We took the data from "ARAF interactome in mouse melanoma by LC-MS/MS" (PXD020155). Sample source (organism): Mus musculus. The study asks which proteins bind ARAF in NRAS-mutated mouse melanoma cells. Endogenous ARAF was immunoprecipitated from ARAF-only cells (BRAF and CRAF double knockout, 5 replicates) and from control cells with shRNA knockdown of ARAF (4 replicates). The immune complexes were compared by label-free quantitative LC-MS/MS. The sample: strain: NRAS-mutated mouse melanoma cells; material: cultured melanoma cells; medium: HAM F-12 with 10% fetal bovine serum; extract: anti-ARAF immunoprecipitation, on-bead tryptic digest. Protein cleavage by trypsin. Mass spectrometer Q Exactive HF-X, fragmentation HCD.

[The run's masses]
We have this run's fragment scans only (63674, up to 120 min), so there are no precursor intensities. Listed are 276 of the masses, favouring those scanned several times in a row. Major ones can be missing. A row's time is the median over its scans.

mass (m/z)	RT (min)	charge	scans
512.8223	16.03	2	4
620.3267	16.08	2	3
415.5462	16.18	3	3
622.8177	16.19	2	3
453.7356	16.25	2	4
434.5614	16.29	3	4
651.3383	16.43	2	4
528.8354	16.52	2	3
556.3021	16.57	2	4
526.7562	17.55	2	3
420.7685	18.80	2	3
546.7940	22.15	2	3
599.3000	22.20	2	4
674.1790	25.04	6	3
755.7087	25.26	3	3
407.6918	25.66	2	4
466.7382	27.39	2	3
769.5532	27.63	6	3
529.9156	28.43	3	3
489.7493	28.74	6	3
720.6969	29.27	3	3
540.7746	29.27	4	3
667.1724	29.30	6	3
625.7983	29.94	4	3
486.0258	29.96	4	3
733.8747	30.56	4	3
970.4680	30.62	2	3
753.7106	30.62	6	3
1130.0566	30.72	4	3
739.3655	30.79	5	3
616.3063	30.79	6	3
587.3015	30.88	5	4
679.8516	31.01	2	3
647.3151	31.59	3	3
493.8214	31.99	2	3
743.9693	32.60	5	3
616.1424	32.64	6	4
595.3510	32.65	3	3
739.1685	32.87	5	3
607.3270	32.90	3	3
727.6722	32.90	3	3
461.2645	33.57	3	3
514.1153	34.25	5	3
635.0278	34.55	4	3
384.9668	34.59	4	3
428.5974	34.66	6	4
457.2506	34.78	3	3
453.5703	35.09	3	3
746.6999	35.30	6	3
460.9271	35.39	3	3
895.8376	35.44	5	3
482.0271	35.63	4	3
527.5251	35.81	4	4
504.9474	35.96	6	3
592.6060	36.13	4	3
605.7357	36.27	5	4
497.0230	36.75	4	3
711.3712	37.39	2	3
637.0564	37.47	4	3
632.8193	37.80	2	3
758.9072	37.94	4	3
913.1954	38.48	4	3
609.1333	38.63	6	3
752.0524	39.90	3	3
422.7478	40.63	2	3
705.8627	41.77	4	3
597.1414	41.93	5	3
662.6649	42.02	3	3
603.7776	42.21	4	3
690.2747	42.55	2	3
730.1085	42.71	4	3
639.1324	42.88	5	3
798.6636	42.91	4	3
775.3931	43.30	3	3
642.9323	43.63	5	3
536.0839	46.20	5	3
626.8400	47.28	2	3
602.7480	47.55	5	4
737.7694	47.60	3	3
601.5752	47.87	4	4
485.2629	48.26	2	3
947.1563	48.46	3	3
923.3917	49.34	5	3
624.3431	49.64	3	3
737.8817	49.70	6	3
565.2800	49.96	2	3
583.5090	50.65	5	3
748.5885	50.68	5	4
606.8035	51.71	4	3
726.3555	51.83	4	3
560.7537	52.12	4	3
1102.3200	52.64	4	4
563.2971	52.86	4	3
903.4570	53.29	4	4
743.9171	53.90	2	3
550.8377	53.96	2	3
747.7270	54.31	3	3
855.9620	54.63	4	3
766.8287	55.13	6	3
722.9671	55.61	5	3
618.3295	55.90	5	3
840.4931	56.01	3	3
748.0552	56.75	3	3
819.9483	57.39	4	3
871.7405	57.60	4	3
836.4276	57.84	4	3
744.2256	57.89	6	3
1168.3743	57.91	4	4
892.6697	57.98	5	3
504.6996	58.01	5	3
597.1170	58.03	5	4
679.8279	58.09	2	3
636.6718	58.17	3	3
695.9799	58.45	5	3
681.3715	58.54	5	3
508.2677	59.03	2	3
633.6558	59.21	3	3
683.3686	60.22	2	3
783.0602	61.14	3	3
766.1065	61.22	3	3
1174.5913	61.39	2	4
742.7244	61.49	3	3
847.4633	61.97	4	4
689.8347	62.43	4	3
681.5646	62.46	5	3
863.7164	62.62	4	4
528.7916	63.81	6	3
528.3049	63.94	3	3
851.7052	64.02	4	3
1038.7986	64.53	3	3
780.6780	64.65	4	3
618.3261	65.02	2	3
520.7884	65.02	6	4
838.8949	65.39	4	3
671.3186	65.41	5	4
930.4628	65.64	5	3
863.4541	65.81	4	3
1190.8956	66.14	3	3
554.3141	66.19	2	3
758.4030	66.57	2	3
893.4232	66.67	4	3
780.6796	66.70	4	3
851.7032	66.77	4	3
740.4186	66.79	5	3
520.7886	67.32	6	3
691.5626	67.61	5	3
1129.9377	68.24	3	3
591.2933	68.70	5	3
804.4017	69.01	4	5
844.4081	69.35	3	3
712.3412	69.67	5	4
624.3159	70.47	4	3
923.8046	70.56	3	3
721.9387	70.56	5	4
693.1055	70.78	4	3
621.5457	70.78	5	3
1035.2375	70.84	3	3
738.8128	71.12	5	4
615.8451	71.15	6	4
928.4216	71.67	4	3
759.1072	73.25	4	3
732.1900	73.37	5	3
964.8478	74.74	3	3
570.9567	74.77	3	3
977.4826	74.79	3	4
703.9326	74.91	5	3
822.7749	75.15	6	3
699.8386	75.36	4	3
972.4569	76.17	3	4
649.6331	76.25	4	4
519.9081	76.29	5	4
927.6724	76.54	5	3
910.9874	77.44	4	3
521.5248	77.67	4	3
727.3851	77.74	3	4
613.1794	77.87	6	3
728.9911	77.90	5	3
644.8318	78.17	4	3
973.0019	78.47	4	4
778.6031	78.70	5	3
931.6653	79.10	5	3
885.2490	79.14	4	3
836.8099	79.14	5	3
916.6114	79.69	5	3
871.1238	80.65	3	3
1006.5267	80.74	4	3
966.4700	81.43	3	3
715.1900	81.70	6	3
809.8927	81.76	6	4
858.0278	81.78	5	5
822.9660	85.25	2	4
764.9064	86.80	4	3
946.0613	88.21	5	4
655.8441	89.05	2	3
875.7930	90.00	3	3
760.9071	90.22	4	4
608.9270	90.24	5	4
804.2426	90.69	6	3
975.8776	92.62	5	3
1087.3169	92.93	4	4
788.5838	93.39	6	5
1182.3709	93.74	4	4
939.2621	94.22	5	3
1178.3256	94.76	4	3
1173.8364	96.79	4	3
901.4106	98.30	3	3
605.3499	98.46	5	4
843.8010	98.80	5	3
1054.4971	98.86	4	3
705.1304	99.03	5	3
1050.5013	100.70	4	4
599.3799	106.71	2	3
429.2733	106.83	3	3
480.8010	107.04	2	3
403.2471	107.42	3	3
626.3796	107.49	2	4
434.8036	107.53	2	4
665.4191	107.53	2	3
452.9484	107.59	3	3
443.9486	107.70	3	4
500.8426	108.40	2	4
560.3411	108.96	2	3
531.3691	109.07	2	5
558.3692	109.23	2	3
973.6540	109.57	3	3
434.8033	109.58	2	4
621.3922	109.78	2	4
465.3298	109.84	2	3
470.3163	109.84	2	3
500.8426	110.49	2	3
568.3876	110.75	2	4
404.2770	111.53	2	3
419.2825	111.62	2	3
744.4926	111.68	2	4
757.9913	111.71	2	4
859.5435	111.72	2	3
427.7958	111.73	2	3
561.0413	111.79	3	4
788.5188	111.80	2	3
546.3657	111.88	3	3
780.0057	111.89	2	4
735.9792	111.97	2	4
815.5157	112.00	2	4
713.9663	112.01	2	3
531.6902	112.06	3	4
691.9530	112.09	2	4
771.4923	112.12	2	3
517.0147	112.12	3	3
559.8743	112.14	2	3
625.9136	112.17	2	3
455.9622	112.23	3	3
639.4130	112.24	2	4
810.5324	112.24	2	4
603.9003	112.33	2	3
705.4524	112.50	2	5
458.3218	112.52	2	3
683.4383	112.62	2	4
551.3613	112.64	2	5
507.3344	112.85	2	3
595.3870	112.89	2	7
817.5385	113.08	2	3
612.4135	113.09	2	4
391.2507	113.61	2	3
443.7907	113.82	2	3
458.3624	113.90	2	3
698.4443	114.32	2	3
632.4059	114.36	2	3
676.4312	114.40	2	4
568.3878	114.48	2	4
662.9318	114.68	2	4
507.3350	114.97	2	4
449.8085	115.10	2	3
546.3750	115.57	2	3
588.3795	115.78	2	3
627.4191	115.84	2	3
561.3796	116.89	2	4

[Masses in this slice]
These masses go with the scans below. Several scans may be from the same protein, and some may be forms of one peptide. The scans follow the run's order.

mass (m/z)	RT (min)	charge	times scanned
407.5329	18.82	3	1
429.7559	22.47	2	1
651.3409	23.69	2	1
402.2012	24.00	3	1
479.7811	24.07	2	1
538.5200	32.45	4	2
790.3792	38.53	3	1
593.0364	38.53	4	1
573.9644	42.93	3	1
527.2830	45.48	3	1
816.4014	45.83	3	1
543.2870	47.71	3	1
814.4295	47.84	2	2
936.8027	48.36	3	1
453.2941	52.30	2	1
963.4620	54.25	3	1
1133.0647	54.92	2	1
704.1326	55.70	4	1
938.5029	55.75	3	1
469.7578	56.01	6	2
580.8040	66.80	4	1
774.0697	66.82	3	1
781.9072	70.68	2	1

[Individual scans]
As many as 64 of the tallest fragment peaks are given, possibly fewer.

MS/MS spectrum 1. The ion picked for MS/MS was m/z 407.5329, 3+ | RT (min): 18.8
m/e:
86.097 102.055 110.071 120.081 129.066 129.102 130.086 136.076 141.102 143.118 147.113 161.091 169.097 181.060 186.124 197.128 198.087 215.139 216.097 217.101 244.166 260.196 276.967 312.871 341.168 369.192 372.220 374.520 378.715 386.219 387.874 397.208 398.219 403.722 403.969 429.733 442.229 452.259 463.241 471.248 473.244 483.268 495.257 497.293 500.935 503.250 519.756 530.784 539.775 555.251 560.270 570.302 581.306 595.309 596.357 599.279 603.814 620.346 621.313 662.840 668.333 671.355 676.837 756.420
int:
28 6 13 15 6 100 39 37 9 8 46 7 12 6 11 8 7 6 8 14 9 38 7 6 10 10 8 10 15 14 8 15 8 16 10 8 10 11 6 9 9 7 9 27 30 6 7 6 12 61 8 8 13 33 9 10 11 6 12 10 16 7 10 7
Best hit: TNM[Oxidation]DFVGHRK [very strong]
Protein: Protein HIRA (Hira, Q61666)
Labelled peaks:
| m/z | ion |
|---|---|
| 110.071 | imm. H |
| 120.081 | imm. F |
| 129.102 | y1-H2O |
| 130.086 | y1-NH3 |
| 147.113 | y1 |
| 198.087 | b2-H2O |
| 216.097 | b2 |
| 372.220 | y6++ |
| 429.733 | y7++ |
| 471.248 | y8-CH4SO++ |
| 497.293 | y4 |
| 503.250 | y8++ |
| 560.270 | y9++ |
| 596.357 | y5 |

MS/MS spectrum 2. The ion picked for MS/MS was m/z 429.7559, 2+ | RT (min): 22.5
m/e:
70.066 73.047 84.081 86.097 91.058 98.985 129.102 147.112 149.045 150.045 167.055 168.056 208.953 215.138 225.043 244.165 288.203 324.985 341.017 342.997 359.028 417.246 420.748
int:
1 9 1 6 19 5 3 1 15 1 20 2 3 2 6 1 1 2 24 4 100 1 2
Best hit: ELAKEIR [strong]
Protein: Eukaryotic translation initiation factor 5 (Eif5, P59325)
Labelled peaks:
| m/z | ion |
|---|---|
| 84.081 | imm. K-NH3 |
| 86.097 | imm. L/I |
| 215.138 | a2 |
| 288.203 | y2 |
| 417.246 | y3 |
| 420.748 | precursor-H2O++ |

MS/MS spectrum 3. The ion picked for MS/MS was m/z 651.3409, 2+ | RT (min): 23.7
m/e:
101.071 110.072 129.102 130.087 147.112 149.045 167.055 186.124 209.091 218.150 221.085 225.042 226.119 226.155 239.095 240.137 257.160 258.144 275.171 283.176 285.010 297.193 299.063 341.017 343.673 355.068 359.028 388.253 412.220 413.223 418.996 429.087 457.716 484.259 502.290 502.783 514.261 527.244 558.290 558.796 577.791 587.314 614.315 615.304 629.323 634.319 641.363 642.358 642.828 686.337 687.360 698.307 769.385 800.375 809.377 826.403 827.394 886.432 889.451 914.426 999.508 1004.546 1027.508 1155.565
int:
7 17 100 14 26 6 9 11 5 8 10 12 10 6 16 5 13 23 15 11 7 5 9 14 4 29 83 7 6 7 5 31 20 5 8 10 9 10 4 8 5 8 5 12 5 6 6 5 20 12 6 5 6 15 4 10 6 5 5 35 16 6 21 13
Best hit: NRAAAMANNLQK [very strong]
Protein: RNA-binding protein 39 (Rbm39, Q8VH51)
Labelled peaks:
| m/z | ion |
|---|---|
| 101.071 | imm. Q |
| 129.102 | y1-H2O |
| 130.087 | y1-NH3 |
| 147.112 | y1 |
| 257.160 | y2-H2O |
| 258.144 | y2-NH3 |
| 275.171 | y2 |
| 343.673 | b7++ |
| 388.253 | y3 |
| 413.223 | b4 |
| 457.716 | b9++ |
| 484.259 | b5 |
| 502.290 | y4 |
| 514.261 | b10++ |
| 615.304 | b6 |
| 642.828 | precursor-NH3++ |
| 686.337 | b7 |
| 800.375 | b8 |
| 886.432 | a9 |
| 889.451 | y8 |
| 914.426 | b9 |
| 999.508 | a10 |
| 1027.508 | b10 |
| 1155.565 | b11 |

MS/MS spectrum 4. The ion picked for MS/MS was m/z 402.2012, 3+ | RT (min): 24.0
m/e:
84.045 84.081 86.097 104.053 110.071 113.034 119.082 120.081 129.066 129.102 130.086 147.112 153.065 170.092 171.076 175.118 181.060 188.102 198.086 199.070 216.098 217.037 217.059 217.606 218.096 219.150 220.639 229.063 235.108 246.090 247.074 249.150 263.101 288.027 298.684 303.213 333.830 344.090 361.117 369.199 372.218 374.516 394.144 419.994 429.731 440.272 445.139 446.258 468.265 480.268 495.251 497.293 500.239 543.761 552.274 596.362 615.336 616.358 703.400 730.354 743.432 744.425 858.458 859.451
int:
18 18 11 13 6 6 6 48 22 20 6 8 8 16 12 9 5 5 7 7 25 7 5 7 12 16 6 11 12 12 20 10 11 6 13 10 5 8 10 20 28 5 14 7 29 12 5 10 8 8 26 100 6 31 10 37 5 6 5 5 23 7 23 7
Relative to scan 1, this peptide measures about 16.00 Da lighter. Recurring here: scan 1's b2, y1, y4, y5, y6++ and y7++. Moved by the same mass, divided by the ion's charge: that scan's y8++ to 495.251, y9++ to 552.274.
Best hit: TNMDFVGHRK [very strong]
Protein: Protein HIRA (Hira, Q61666)
Labelled peaks:
| m/z | ion |
|---|---|
| 84.081 | imm. K-NH3 |
| 104.053 | imm. M |
| 110.071 | imm. H |
| 120.081 | imm. F |
| 129.102 | y1-H2O |
| 130.086 | y1-NH3 |
| 147.112 | y1 |
| 188.102 | a2 |
| 198.086 | b2-H2O |
| 199.070 | b2-NH3 |
| 216.098 | b2 |
| 218.096 | internal NM-CO |
| 220.639 | y3++ |
| 235.108 | internal DF-CO |
| 246.090 | internal NM |
| 247.074 | internal MD |
| 249.150 | y4++ |
| 263.101 | internal DF |
| 298.684 | y5++ |
| 303.213 | y2 |
| 361.117 | internal NMD |
| 372.218 | y6++ |
| 394.144 | internal MDF |
| 429.731 | y7++ |
| 440.272 | y3 |
| 445.139 | b4-NH3 |
| 480.268 | y4-NH3 |
| 495.251 | y8++ |
| 497.293 | y4 |
| 543.761 | y9-NH3++ |
| 552.274 | y9++ |
| 596.362 | y5 |
| 743.432 | y6 |
| 858.458 | y7 |

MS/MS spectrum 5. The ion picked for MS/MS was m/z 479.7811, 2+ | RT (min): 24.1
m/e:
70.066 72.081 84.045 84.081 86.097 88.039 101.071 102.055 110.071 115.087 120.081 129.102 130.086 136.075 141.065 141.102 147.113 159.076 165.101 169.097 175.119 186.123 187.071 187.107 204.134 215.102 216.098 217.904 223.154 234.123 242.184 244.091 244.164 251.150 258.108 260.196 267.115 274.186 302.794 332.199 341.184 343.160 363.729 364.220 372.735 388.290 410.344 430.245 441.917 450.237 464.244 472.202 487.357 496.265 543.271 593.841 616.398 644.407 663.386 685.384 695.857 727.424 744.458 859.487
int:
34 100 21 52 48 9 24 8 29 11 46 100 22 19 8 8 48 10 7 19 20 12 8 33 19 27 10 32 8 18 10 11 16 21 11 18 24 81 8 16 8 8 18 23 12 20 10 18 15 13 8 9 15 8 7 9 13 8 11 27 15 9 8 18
Best hit: VDQEVKLK [very strong]
Protein: Proteasome activator complex subunit 3 (Psme3, P61290)
Labelled peaks:
| m/z | ion |
|---|---|
| 72.081 | imm. V |
| 84.045 | imm. E-H2O |
| 84.081 | imm. K-NH3 |
| 86.097 | imm. L/I |
| 88.039 | imm. D |
| 101.071 | imm. Q |
| 102.055 | imm. E |
| 129.102 | y1-H2O |
| 130.086 | y1-NH3 |
| 147.113 | y1 |
| 187.107 | a2 |
| 215.102 | b2 |
| 242.184 | y2-H2O |
| 260.196 | y2 |
| 341.184 | b6-H2O++ |
| 343.160 | b3 |
| 363.729 | y6-H2O++ |
| 364.220 | y6-NH3++ |
| 372.735 | y6++ |
| 388.290 | y3 |
| 430.245 | y7++ |
| 472.202 | b4 |
| 487.357 | y4 |
| 616.398 | y5 |
| 727.424 | y6-NH3 |
| 744.458 | y6 |
| 859.487 | y7 |

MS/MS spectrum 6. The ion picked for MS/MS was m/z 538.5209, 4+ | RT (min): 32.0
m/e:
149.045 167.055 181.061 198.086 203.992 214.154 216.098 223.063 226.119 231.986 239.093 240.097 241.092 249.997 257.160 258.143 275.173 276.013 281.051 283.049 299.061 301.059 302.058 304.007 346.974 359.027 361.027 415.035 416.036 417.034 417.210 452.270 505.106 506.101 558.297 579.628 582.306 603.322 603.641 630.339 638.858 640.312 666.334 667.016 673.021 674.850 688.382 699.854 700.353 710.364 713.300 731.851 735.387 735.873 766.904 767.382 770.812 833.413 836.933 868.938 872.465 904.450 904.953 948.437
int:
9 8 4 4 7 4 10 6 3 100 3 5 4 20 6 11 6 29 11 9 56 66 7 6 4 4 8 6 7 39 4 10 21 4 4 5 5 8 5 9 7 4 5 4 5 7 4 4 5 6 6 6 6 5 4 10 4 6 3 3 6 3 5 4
Best hit: GASQAGM[Oxidation]LAPGTRRDIYDQK [strong]
Protein: Calponin-3 (Cnn3, Q9DAW9)
Labelled peaks:
| m/z | ion |
|---|---|
| 198.086 | b3-H2O |
| 216.098 | b3 |
| 257.160 | y2-H2O |
| 258.143 | y2-NH3 |
| 275.173 | y2 |
| 579.628 | y15+++ |
| 666.334 | y5 |
| 674.850 | y11++ |
| 710.364 | y12++ |
| 766.904 | y13++ |
| 836.933 | y15-CH4SO++ |
| 868.938 | y15++ |
| 904.450 | y16++ |
| 904.953 | y16++ isotope |

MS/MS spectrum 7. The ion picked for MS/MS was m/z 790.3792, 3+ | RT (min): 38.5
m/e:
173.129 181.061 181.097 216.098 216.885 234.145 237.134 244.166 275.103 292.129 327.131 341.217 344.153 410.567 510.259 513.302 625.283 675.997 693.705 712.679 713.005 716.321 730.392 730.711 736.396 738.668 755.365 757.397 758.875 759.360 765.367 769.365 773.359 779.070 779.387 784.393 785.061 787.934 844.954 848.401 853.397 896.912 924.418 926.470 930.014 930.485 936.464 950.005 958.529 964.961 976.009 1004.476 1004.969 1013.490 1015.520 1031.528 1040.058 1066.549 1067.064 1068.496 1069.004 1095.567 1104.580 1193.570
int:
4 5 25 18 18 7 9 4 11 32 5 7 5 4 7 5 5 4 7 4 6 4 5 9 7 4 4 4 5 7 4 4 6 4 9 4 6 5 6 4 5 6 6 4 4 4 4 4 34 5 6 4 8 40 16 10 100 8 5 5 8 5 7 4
Best hit: SQQPGGQLRNGGQHAIDDFESK [strong]
Protein: WAS/WASL-interacting protein family member 3 (Wipf3, P0C7L0)
Labelled peaks:
| m/z | ion |
|---|---|
| 216.098 | b2 |
| 234.145 | y2 |
| 327.131 | b3-NH3 |
| 344.153 | b3 |
| 510.259 | y4 |
| 625.283 | y5 |
| 675.997 | y19+++ |
| 758.875 | b15++ |
| 853.397 | y7 |
| 924.418 | y8 |
| 936.464 | y17++ |
| 964.961 | y18++ |
| 1004.476 | y19-H2O++ |
| 1004.969 | y19-NH3++ |
| 1013.490 | y19++ |
| 1066.549 | b10 |
| 1068.496 | b20++ |
| 1069.004 | y20-NH3++ |

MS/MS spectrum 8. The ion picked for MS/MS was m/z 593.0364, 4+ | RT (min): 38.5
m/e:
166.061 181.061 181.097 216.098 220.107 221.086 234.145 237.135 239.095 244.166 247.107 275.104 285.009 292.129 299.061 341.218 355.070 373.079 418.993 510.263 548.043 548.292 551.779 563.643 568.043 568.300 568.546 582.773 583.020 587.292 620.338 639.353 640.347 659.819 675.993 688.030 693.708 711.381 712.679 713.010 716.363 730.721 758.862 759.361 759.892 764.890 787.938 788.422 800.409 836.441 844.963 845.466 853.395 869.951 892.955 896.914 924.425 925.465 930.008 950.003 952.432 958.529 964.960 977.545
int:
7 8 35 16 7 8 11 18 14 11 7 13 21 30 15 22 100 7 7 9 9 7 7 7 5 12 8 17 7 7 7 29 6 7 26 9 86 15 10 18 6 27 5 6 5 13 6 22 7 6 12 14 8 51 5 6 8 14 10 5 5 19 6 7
The same neutral mass as scan 7, at another charge and at about the same time. Shared peaks include that scan's b2, b15++, y2, y4, y7, y8, y18++ and y19+++.
Best hit: SQQPGGQLRNGGQHAIDDFESK [strong]
Protein: WAS/WASL-interacting protein family member 3 (Wipf3, P0C7L0)
Labelled peaks:
| m/z | ion |
|---|---|
| 216.098 | b2 |
| 234.145 | y2 |
| 510.263 | y4 |
| 675.993 | y19+++ |
| 712.679 | b20+++ |
| 713.010 | b20+++ isotope |
| 758.862 | b15++ |
| 759.361 | b15++ isotope |
| 853.395 | y7 |
| 924.425 | y8 |
| 964.960 | y18++ |

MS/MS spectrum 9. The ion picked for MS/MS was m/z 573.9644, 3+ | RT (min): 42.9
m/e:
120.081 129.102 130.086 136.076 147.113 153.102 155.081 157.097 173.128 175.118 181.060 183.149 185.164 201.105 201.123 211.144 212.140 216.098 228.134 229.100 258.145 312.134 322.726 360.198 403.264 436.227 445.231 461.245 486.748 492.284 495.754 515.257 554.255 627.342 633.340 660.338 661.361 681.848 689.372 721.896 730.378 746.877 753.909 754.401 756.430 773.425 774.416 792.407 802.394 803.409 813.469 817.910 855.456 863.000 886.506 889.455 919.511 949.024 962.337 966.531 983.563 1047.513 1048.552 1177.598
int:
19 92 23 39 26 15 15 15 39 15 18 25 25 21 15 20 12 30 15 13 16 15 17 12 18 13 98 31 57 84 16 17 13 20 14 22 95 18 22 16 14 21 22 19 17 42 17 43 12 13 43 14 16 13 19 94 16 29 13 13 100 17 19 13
Best hit: VQDTVEESSESILRK [strong]
Protein: Tyrosine-protein phosphatase non-receptor type 2 (Ptpn2, Q06180)
Labelled peaks:
| m/z | ion |
|---|---|
| 129.102 | y1-H2O |
| 130.086 | y1-NH3 |
| 147.113 | y1 |
| 228.134 | b2 |
| 689.372 | y12++ |
| 746.877 | y13++ |
| 802.394 | y14-NH3++ |
| 919.511 | y8 |
| 1048.552 | y9 |
| 1177.598 | y10 |
Probably co-isolated: VGTPMSLTGQR, 2+, precursor 573.80. Ions: b2 157.097, y1 175.118, b3 258.145, y3 360.198, y4 461.245, y6 661.361, y7 792.407, y8 889.455

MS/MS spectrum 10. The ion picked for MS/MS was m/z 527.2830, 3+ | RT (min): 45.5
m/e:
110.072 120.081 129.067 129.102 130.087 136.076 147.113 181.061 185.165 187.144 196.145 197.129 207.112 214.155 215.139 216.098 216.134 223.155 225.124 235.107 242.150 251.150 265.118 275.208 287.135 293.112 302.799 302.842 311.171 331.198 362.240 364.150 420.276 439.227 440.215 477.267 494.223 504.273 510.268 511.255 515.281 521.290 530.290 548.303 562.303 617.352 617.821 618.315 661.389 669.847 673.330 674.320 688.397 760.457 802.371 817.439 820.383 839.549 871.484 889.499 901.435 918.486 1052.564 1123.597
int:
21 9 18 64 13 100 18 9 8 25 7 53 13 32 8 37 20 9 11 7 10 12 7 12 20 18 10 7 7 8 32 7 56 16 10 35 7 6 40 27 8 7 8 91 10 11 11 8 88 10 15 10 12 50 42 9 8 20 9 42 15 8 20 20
Best hit: QISQAYEVLADSKK [very strong]
Protein: DnaJ homolog subfamily A member 1 (Dnaja1, P63037)
Labelled peaks:
| m/z | ion |
|---|---|
| 129.102 | y1-H2O |
| 130.087 | y1-NH3 |
| 136.076 | imm. Y |
| 147.113 | y1 |
| 207.112 | internal AY-CO |
| 214.155 | a2 |
| 216.098 | internal SQ |
| 216.134 | internal SK |
| 225.124 | b2-NH3 |
| 235.107 | internal AY |
| 242.150 | b2 |
| 265.118 | internal YE-CO |
| 275.208 | y2 |
| 287.135 | internal SQA |
| 293.112 | internal YE |
| 311.171 | b3-H2O |
| 331.198 | y6++ |
| 362.240 | y3 |
| 364.150 | internal AYE |
| 439.227 | b4-H2O |
| 440.215 | b4-NH3 |
| 477.267 | y4 |
| 510.268 | b5-H2O |
| 511.255 | b5-NH3 |
| 530.290 | y5-H2O |
| 548.303 | y5 |
| 562.303 | y10++ |
| 617.821 | y11-NH3++ |
| 661.389 | y6 |
| 669.847 | y12++ |
| 673.330 | b6-H2O |
| 674.320 | b6-NH3 |
| 760.457 | y7 |
| 802.371 | b7-H2O |
| 820.383 | b7 |
| 871.484 | y8-H2O |
| 889.499 | y8 |
| 901.435 | b8-H2O |
| 1052.564 | y9 |
| 1123.597 | y10 |

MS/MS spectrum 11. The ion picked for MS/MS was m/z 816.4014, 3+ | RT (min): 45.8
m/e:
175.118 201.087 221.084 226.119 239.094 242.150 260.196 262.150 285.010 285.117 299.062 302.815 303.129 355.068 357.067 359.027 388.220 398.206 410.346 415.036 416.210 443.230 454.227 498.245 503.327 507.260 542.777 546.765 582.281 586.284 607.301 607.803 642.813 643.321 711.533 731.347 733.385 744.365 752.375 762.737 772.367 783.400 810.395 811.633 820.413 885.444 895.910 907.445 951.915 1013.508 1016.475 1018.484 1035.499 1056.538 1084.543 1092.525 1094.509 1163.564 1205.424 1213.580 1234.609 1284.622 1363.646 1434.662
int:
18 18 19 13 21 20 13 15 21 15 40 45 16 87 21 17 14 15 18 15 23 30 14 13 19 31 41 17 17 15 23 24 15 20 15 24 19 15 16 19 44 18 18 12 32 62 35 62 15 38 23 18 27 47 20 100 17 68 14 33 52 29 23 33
Best hit: SRTPGSWLQAEAAGQSSDDIKSR [very strong]
Protein: WAS/WASL-interacting protein family member 3 (Wipf3, P0C7L0)
Labelled peaks:
| m/z | ion |
|---|---|
| 175.118 | y1 |
| 201.087 | internal AE |
| 242.150 | internal LQ |
| 262.150 | y2 |
| 285.117 | internal QSS-H2O |
| 303.129 | internal QSS |
| 443.230 | b8++ |
| 454.227 | y8++ |
| 498.245 | b9-H2O++ |
| 503.327 | y4 |
| 507.260 | b9++ |
| 542.777 | b10++ |
| 546.765 | y10++ |
| 582.281 | y11++ |
| 586.284 | b6 |
| 607.301 | b11++ |
| 607.803 | b11++ isotope |
| 642.813 | b12++ |
| 733.385 | y6 |
| 772.367 | b7 |
| 810.395 | precursor-H2O+++ |
| 820.413 | y7 |
| 885.444 | b8 |
| 907.445 | y8 |
| 1013.508 | b9 |
| 1018.484 | y9-NH3 |
| 1035.499 | y9 |
| 1084.543 | b10 |
| 1092.525 | y10 |
| 1163.564 | y11 |
| 1213.580 | b11 |
| 1234.609 | y12 |
| 1284.622 | b12 |
| 1363.646 | y13 |
| 1434.662 | y14 |

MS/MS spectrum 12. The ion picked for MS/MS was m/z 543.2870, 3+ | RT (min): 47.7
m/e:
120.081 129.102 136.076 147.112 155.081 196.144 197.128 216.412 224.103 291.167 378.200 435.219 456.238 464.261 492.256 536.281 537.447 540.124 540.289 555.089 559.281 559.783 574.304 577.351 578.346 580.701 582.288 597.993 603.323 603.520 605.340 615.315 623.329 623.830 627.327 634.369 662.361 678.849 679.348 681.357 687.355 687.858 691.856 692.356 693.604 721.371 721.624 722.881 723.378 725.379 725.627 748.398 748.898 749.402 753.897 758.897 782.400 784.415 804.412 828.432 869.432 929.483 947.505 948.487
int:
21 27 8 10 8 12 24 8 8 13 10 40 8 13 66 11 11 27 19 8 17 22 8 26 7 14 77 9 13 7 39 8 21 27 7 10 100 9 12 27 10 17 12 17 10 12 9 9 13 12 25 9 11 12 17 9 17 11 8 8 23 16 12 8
Best hit: RATYIGPSTVFGSSGK [very strong]
Protein: Protein HIRA (Hira, Q61666)
Labelled peaks:
| m/z | ion |
|---|---|
| 120.081 | imm. F |
| 129.102 | y1-H2O |
| 136.076 | imm. Y |
| 147.112 | y1 |
| 155.081 | internal GP |
| 291.167 | y3 |
| 378.200 | y4 |
| 435.219 | y5 |
| 464.261 | a4 |
| 492.256 | b4 |
| 582.288 | y6 |
| 605.340 | b5 |
| 634.369 | a6 |
| 662.361 | b6 |
| 681.357 | y7 |
| 691.856 | y14-H2O++ |
| 692.356 | y14-H2O++ isotope |
| 782.400 | y8 |
| 828.432 | b8-H2O |
| 869.432 | y9 |
| 929.483 | b9-H2O |
| 947.505 | b9 |
| 948.487 | y10-H2O |

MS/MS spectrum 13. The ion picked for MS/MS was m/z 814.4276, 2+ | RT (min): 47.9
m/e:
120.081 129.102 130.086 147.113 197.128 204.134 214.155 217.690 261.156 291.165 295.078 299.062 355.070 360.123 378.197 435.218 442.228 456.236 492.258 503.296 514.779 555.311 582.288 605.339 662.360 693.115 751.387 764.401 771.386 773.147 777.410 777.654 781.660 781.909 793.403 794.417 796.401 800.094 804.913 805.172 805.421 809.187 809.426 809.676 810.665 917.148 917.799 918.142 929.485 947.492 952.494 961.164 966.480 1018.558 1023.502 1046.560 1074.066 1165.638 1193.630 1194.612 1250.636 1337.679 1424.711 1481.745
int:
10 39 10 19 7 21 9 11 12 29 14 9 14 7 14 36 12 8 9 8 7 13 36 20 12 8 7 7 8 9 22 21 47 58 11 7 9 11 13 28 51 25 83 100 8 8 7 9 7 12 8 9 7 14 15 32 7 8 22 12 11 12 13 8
Same neutral mass as scan 12, at another charge and at about the same time. The peaks in common include that scan's b5, b6, b9, y1, y3, y4, y5 and y6.
Best hit: RATYIGPSTVFGSSGK [very strong]
Protein: Protein HIRA (Hira, Q61666)
Labelled peaks:
| m/z | ion |
|---|---|
| 120.081 | imm. F |
| 129.102 | y1-H2O |
| 130.086 | y1-NH3 |
| 147.113 | y1 |
| 204.134 | y2 |
| 291.165 | y3 |
| 378.197 | y4 |
| 435.218 | y5 |
| 492.258 | b4 |
| 514.779 | b10-H2O++ |
| 582.288 | y6 |
| 605.339 | b5 |
| 662.360 | b6 |
| 764.401 | y8-H2O |
| 805.421 | precursor-H2O++ |
| 929.485 | b9-H2O |
| 947.492 | b9 |
| 966.480 | y10 |
| 1023.502 | y11 |
| 1046.560 | b10 |
| 1165.638 | a11 |
| 1193.630 | b11 |
| 1250.636 | b12 |
| 1337.679 | b13 |
| 1424.711 | b14 |
| 1481.745 | b15 |

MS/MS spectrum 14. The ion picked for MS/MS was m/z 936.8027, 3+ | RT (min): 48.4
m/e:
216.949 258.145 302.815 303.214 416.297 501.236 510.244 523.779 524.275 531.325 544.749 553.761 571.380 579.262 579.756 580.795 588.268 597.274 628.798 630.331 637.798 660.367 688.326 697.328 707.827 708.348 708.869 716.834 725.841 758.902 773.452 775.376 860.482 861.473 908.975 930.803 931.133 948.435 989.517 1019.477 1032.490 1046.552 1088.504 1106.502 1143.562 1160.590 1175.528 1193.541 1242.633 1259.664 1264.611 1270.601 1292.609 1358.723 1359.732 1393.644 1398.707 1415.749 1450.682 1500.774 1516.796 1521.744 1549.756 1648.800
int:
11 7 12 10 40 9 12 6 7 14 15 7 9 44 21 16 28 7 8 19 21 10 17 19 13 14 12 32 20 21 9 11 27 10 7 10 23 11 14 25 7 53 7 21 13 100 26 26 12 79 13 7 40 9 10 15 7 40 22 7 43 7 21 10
Best hit: NATTRETSSASSVTGVVNGESLEDIRK [very strong]
Protein: Protein HIRA (Hira, Q61666)
Labelled peaks:
| m/z | ion |
|---|---|
| 258.145 | internal VTG |
| 303.214 | y2 |
| 416.297 | y3 |
| 501.236 | b10-H2O++ |
| 510.244 | b10++ |
| 523.779 | y9++ |
| 531.325 | y4 |
| 544.749 | b11-H2O++ |
| 553.761 | b11++ |
| 580.795 | y10++ |
| 588.268 | b12-H2O++ |
| 597.274 | b12++ |
| 630.331 | y11++ |
| 637.798 | b13-H2O++ |
| 660.367 | y5 |
| 688.326 | b14-H2O++ |
| 697.328 | b14++ |
| 716.834 | b15-H2O++ |
| 725.841 | b15++ |
| 758.902 | y14++ |
| 773.452 | y6 |
| 775.376 | b16++ |
| 860.482 | y7 |
| 930.803 | precursor-H2O+++ |
| 931.133 | precursor-NH3+++ |
| 948.435 | b9 |
| 989.517 | y8 |
| 1019.477 | b10 |
| 1046.552 | y9 |
| 1088.504 | b11-H2O |
| 1106.502 | b11 |
| 1143.562 | y10-NH3 |
| 1160.590 | y10 |
| 1175.528 | b12-H2O |
| 1193.541 | b12 |
| 1242.633 | y11-NH3 |
| 1259.664 | y11 |
| 1264.611 | a13 |
| 1292.609 | b13 |
| 1358.723 | y12 |
| 1359.732 | y12 isotope |
| 1393.644 | b14 |
| 1398.707 | y13-NH3 |
| 1415.749 | y13 |
| 1450.682 | b15 |
| 1516.796 | y14 |
| 1521.744 | a16 |
| 1549.756 | b16 |
| 1648.800 | b17 |

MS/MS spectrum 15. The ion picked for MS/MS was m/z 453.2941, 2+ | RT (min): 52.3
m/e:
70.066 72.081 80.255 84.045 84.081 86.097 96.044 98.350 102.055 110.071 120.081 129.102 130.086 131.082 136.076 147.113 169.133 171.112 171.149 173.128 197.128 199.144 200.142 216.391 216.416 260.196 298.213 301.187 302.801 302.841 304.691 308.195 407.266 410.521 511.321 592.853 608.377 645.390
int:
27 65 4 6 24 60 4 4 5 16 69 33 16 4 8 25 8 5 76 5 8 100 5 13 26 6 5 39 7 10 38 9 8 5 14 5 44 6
Best hit: VVVPPLPGK [moderate]
Protein: Sorting nexin-3 (Snx3, O70492), if the peptide is right
Labelled peaks:
| m/z | ion |
|---|---|
| 70.066 | imm. P |
| 72.081 | imm. V |
| 84.081 | imm. K-NH3 |
| 86.097 | imm. L/I |
| 129.102 | y1-H2O |
| 130.086 | y1-NH3 |
| 147.113 | y1 |
| 169.133 | internal VP-CO |
| 171.149 | a2 |
| 197.128 | internal VP |
| 199.144 | b2 |
| 298.213 | b3 |
| 301.187 | y3 |
| 304.691 | y6++ |
| 308.195 | internal PPL |
| 407.266 | internal VPPL |
| 511.321 | y5 |
| 608.377 | y6 |

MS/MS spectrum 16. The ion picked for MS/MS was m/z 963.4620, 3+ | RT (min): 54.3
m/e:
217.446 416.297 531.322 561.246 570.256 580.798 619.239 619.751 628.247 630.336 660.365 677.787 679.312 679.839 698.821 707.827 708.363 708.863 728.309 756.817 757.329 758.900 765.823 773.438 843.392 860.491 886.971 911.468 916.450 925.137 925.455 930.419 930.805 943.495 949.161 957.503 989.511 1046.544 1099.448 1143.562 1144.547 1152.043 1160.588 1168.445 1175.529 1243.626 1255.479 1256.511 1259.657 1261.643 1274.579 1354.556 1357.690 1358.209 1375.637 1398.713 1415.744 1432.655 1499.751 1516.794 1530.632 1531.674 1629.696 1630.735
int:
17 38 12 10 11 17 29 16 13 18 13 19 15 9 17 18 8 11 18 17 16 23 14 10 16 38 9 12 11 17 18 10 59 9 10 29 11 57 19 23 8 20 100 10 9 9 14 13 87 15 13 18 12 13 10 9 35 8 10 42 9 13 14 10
Best hit: NAT[Phospho]TRETSSASSVTGVVNGESLEDIRK [very weak]; NATTRETS[Phospho]SASSVTGVVNGESLEDIRK [very weak]; NATT[Phospho]RETSSASSVTGVVNGESLEDIRK [very weak]; NATTRETSS[Phospho]ASSVTGVVNGESLEDIRK [very weak]
The doubt is over which residue is modified.
Protein: Protein HIRA (Hira, Q61666)
Labelled peaks (first sequence):
| m/z | ion |
|---|---|
| 416.297 | y3 |
| 531.322 | y4 |
| 580.798 | y10++ |
| 628.247 | b12-H2O++ |
| 630.336 | y11++ |
| 660.365 | y5 |
| 677.787 | b13-H2O++ |
| 728.309 | b14-H2O++ |
| 756.817 | b15-H2O++ |
| 758.900 | y14++ |
| 765.823 | b15++ |
| 843.392 | b8-H3PO4 |
| 860.491 | y7 |
| 930.419 | b9-H3PO4 |
| 930.805 | precursor-H3PO4+++ |
| 1046.544 | y9 |
| 1099.448 | b10 |
| 1143.562 | y10-NH3 |
| 1160.588 | y10 |
| 1175.529 | b12-H3PO4 |
| 1259.657 | y11 |
| 1261.643 | y24++ |
| 1354.556 | b13-H2O |
| 1375.637 | b14-H3PO4 |
| 1398.713 | y13-NH3 |
| 1415.744 | y13 |
| 1432.655 | b15-H3PO4 |
| 1516.794 | y14 |
| 1530.632 | b15 |
| 1629.696 | b16 |

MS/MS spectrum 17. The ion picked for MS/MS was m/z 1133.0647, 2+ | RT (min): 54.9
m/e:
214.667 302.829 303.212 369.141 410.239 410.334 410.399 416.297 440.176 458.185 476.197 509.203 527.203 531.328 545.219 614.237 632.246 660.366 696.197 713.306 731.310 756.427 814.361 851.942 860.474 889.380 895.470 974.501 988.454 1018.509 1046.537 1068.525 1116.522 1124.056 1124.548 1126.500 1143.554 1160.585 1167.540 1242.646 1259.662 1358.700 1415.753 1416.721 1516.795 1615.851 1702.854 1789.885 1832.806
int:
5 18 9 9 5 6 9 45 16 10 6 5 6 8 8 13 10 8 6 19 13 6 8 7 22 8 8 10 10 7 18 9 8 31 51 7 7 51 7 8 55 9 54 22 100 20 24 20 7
Compared with scan 14, this peptide measures about 543.27 Da lighter. The peaks in common include that scan's y4, y5, y7, y9, y10, y11, y13 and y14. Shifted by that mass: scan 14's b10 to 476.197 (b5 here).
Best hit: ETSSASSVTGVVNGESLEDIRK [very strong]
Protein: Protein HIRA (Hira, Q61666)
Labelled peaks:
| m/z | ion |
|---|---|
| 303.212 | y2 |
| 416.297 | y3 |
| 458.185 | b5-H2O |
| 476.197 | b5 |
| 531.328 | y4 |
| 545.219 | b6-H2O |
| 632.246 | b7-H2O |
| 660.366 | y5 |
| 731.310 | b8-H2O |
| 756.427 | y6-NH3 |
| 851.942 | y16++ |
| 860.474 | y7 |
| 889.380 | b10-H2O |
| 895.470 | y17++ |
| 974.501 | y19++ |
| 988.454 | b11-H2O |
| 1046.537 | y9 |
| 1068.525 | y21++ |
| 1124.056 | precursor-H2O++ |
| 1124.548 | precursor-NH3++ |
| 1143.554 | y10-NH3 |
| 1160.585 | y10 |
| 1242.646 | y11-NH3 |
| 1259.662 | y11 |
| 1415.753 | y13 |
| 1516.795 | y14 |
| 1615.851 | y15 |
| 1832.806 | b19-NH3 |

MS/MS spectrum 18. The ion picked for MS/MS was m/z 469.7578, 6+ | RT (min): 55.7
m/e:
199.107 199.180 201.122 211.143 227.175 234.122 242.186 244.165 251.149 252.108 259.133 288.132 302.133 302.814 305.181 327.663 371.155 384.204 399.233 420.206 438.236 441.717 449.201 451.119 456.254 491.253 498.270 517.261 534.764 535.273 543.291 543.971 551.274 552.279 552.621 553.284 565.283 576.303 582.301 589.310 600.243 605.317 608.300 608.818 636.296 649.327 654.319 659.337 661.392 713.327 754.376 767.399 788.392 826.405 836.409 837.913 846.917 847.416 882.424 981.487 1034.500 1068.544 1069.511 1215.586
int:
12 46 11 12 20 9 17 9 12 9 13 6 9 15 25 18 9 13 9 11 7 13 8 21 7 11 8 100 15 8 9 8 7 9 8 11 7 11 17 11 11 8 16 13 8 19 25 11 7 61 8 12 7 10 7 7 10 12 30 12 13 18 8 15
Best hit: LLKPTWVNHNGKPIFSVDIHPDGTK [very strong]
Protein: Protein HIRA (Hira, Q61666)
Labelled peaks:
| m/z | ion |
|---|---|
| 199.107 | internal PT |
| 199.180 | a2 |
| 211.143 | internal PI |
| 227.175 | b2 |
| 242.186 | internal LK |
| 251.149 | internal IH |
| 252.108 | internal NH |
| 259.133 | y5++ |
| 288.132 | internal TW |
| 302.133 | internal SVD |
| 305.181 | y3 |
| 327.663 | y6++ |
| 371.155 | internal PDGT |
| 384.204 | y7++ |
| 420.206 | y4 |
| 441.717 | y8++ |
| 449.201 | internal FSVD |
| 491.253 | y9++ |
| 517.261 | y5 |
| 534.764 | y10++ |
| 608.300 | y11++ |
| 654.319 | y6 |
| 659.337 | y18+++ |
| 754.376 | y20+++ |
| 767.399 | y7 |
| 882.424 | y8 |
| 981.487 | y9 |
| 1068.544 | y10 |
| 1215.586 | y11 |

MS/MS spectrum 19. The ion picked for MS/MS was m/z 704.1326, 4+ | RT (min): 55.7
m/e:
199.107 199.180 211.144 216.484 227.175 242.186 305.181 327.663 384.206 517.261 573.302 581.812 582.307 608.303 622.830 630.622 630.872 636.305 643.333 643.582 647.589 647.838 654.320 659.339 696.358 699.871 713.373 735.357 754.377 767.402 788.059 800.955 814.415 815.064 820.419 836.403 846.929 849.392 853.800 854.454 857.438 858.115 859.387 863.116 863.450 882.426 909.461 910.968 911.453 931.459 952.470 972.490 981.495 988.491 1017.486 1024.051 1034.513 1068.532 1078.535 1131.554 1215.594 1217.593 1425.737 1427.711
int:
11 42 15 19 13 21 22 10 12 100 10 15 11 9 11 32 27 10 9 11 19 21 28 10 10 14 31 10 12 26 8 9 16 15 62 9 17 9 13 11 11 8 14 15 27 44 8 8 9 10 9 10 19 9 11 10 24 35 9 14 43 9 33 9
The same neutral mass as scan 18, in a different charge state and at about the same time. Shared peaks include scan 18's y7++, y8, y9, y10, y11, y11++, y18+++ and y20+++.
Best hit: LLKPTWVNHNGKPIFSVDIHPDGTK [very strong]
Protein: Protein HIRA (Hira, Q61666)
Labelled peaks:
| m/z | ion |
|---|---|
| 199.107 | internal PT |
| 199.180 | a2 |
| 211.144 | internal PI |
| 227.175 | b2 |
| 242.186 | internal LK |
| 305.181 | y3 |
| 327.663 | y6++ |
| 384.206 | y7++ |
| 517.261 | y5 |
| 608.303 | y11++ |
| 636.305 | y6-H2O |
| 647.589 | y23++++ |
| 647.838 | y23++++ isotope |
| 654.320 | y6 |
| 659.339 | y18+++ |
| 699.871 | precursor-NH3++++ |
| 713.373 | y13++ |
| 735.357 | internal PTWVNH |
| 754.377 | y20+++ |
| 767.402 | y7 |
| 788.059 | y21+++ |
| 820.419 | y22+++ |
| 863.116 | y23+++ |
| 863.450 | y23+++ isotope |
| 882.426 | y8 |
| 981.495 | y9 |
| 988.491 | y18++ |
| 1024.051 | b18++ |
| 1068.532 | y10 |
| 1215.594 | y11 |
| 1425.737 | y13 |

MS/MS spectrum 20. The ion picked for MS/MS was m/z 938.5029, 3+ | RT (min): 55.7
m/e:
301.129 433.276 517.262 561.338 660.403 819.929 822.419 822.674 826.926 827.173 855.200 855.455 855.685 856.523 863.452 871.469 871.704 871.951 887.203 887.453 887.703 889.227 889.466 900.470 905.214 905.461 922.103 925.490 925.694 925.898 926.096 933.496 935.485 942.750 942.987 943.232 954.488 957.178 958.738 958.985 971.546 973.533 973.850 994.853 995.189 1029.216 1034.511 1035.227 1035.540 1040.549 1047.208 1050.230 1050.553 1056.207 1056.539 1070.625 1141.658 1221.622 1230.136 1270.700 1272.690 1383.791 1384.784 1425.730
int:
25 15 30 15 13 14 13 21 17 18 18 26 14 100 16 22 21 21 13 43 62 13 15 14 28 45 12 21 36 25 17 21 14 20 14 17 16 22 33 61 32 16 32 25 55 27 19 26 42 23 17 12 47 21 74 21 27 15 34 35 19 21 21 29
Best hit: LLKPTWVNHNGKPIFSVDIHPDGTK [weak]
Protein: Protein HIRA (Hira, Q61666), if the peptide is right
Labelled peaks:
| m/z | ion |
|---|---|
| 517.262 | y5 |
| 1221.622 | y22-NH3++ |
| 1230.136 | y22++ |
| 1425.730 | y13 |

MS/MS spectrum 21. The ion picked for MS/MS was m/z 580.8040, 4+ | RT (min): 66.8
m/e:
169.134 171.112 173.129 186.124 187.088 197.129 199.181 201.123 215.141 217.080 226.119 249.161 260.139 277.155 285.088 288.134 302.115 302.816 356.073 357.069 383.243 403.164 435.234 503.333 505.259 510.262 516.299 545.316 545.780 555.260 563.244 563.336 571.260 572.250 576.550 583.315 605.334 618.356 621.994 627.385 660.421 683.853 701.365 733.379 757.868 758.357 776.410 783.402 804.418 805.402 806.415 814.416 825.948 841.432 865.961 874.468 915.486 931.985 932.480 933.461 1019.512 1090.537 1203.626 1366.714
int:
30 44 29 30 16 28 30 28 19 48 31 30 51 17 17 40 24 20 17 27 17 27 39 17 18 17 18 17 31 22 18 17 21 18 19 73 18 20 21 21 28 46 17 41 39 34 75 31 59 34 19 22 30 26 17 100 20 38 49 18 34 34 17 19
Best hit: GLTWDPVGKYIASQADDRSLK [very strong]
Protein: Protein HIRA (Hira, Q61666)
Labelled peaks:
| m/z | ion |
|---|---|
| 169.134 | internal PV-CO |
| 171.112 | b2 |
| 173.129 | internal SL-CO |
| 186.124 | internal GK |
| 197.129 | internal PV |
| 201.123 | internal SL |
| 215.141 | internal LT |
| 249.161 | internal YI-CO |
| 260.139 | internal TW-CO |
| 277.155 | internal YI |
| 288.134 | internal TW |
| 302.115 | internal WD |
| 403.164 | internal TWD |
| 503.333 | y4 |
| 510.262 | y9++ |
| 545.780 | y10++ |
| 555.260 | b5-H2O |
| 576.550 | precursor-NH3++++ |
| 583.315 | y16+++ |
| 618.356 | y5 |
| 683.853 | y12++ |
| 733.379 | y6 |
| 776.410 | y14++ |
| 804.418 | y7 |
| 825.948 | y15++ |
| 865.961 | y16-NH3++ |
| 874.468 | y16++ |
| 931.985 | y17++ |
| 932.480 | y8 |
| 1019.512 | y9 |
| 1090.537 | y10 |
| 1203.626 | y11 |
| 1366.714 | y12 |

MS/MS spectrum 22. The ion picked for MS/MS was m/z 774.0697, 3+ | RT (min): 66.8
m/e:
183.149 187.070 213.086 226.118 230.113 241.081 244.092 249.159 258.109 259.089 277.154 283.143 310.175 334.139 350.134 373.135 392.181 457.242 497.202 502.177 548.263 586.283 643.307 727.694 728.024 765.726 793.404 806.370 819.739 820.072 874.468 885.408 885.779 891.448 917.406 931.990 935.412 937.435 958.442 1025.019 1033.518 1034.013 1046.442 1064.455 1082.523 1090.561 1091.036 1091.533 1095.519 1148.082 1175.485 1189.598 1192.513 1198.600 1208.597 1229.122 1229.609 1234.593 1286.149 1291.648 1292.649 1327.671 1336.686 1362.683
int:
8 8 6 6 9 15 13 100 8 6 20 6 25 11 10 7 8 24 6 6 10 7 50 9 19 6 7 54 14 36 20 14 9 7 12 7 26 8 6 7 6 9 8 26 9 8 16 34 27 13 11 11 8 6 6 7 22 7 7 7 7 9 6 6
The same neutral mass as scan 21, at another charge and at about the same time. Recurring here: that scan's y10, y16++ and y17++.
Best hit: GLTWDPVGKYIASQADDRSLK [weak]
Protein: Protein HIRA (Hira, Q61666), if the peptide is right
Labelled peaks:
| m/z | ion |
|---|---|
| 874.468 | y16++ |
| 931.990 | y17++ |
| 1025.019 | y18++ |
| 1090.561 | y10 |

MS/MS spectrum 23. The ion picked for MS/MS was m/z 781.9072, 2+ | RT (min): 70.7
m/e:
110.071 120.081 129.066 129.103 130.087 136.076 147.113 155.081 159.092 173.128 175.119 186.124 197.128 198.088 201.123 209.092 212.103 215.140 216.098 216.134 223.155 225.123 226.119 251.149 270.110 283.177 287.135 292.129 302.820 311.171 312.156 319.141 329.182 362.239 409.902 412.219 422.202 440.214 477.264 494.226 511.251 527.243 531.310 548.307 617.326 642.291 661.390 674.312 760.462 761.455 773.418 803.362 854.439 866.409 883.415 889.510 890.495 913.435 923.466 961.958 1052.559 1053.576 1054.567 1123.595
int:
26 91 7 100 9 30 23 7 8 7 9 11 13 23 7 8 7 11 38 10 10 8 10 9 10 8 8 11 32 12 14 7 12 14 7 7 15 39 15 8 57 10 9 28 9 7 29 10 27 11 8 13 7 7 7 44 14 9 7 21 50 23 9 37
Relative to scan 10, this peptide measures about 17.03 Da lighter. The peaks in common include scan 10's y3, y4, y5, y6, y7, y8, y9 and y10. Shifted by that mass: scan 10's b2 to 225.123, b7 to 803.362.
Best hit: [Gln->pyro-Glu]-QISQAYEVLADSKK [very strong]
Protein: DnaJ homolog subfamily A member 1 (Dnaja1, P63037)
Labelled peaks:
| m/z | ion |
|---|---|
| 129.103 | y1-H2O |
| 130.087 | y1-NH3 |
| 136.076 | imm. Y |
| 147.113 | y1 |
| 173.128 | internal IS-CO |
| 197.128 | a2 |
| 198.088 | internal SQ-H2O |
| 201.123 | internal IS |
| 216.098 | internal SQ |
| 216.134 | internal SK |
| 225.123 | b2 |
| 287.135 | internal SQA |
| 311.171 | internal ISQ-H2O |
| 312.156 | b3 |
| 329.182 | internal ISQ |
| 362.239 | y3 |
| 412.219 | a4 |
| 422.202 | b4-H2O |
| 440.214 | b4 |
| 477.264 | y4 |
| 494.226 | b5-NH3 |
| 511.251 | b5 |
| 548.307 | y5 |
| 617.326 | y11-H2O++ |
| 661.390 | y6 |
| 674.312 | b6 |
| 760.462 | y7 |
| 803.362 | b7 |
| 889.510 | y8 |
| 1052.559 | y9 |
| 1123.595 | y10 |

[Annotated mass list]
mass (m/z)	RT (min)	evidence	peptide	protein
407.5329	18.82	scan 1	TNM[Oxidation]DFVGHRK	Hira
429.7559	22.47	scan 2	ELAKEIR	Eif5
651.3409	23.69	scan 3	NRAAAMANNLQK	Rbm39
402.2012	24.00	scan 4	TNMDFVGHRK	Hira
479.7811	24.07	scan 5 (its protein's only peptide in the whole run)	VDQEVKLK	Psme3 (rests on one peptide)
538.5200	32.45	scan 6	GASQAGM[Oxidation]LAPGTRRDIYDQK	Cnn3
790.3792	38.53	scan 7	SQQPGGQLRNGGQHAIDDFESK	Wipf3
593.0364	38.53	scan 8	SQQPGGQLRNGGQHAIDDFESK	Wipf3
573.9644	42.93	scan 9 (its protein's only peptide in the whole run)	VQDTVEESSESILRK	Ptpn2 (rests on one peptide)
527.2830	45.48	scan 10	QISQAYEVLADSKK	Dnaja1
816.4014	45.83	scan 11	SRTPGSWLQAEAAGQSSDDIKSR	Wipf3
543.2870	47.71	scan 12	RATYIGPSTVFGSSGK	Hira
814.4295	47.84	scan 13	RATYIGPSTVFGSSGK	Hira
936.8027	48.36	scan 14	NATTRETSSASSVTGVVNGESLEDIRK	Hira
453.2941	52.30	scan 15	VVVPPLPGK (uncertain)	Snx3, if the peptide is right
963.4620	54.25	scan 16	NAT[Phospho]TRETSSASSVTGVVNGESLEDIRK (site uncertain)	Hira
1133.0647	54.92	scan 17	ETSSASSVTGVVNGESLEDIRK	Hira
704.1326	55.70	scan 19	LLKPTWVNHNGKPIFSVDIHPDGTK	Hira
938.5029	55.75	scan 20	LLKPTWVNHNGKPIFSVDIHPDGTK (uncertain)	Hira, if the peptide is right
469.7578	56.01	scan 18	LLKPTWVNHNGKPIFSVDIHPDGTK	Hira
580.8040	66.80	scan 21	GLTWDPVGKYIASQADDRSLK	Hira
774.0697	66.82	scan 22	GLTWDPVGKYIASQADDRSLK (uncertain)	Hira, if the peptide is right
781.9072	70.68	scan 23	[Gln->pyro-Glu]-QISQAYEVLADSKK	Dnaja1

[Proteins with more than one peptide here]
- Scans 1, 4, 12, 13, 14, 16, 17, 18, 19 and 21: 6 peptides of Protein HIRA (Hira, Q61666). These scans cover residues 3-27, 99-114, 179-199, 260-269 and 417-443 of its 1015 residues. Scans 20 and 22 may belong here too.
- Scans 7, 8 and 11: 2 peptides of WAS/WASL-interacting protein family member 3 (Wipf3, P0C7L0). These scans cover residues 401-422 and 451-473 of its 485 residues.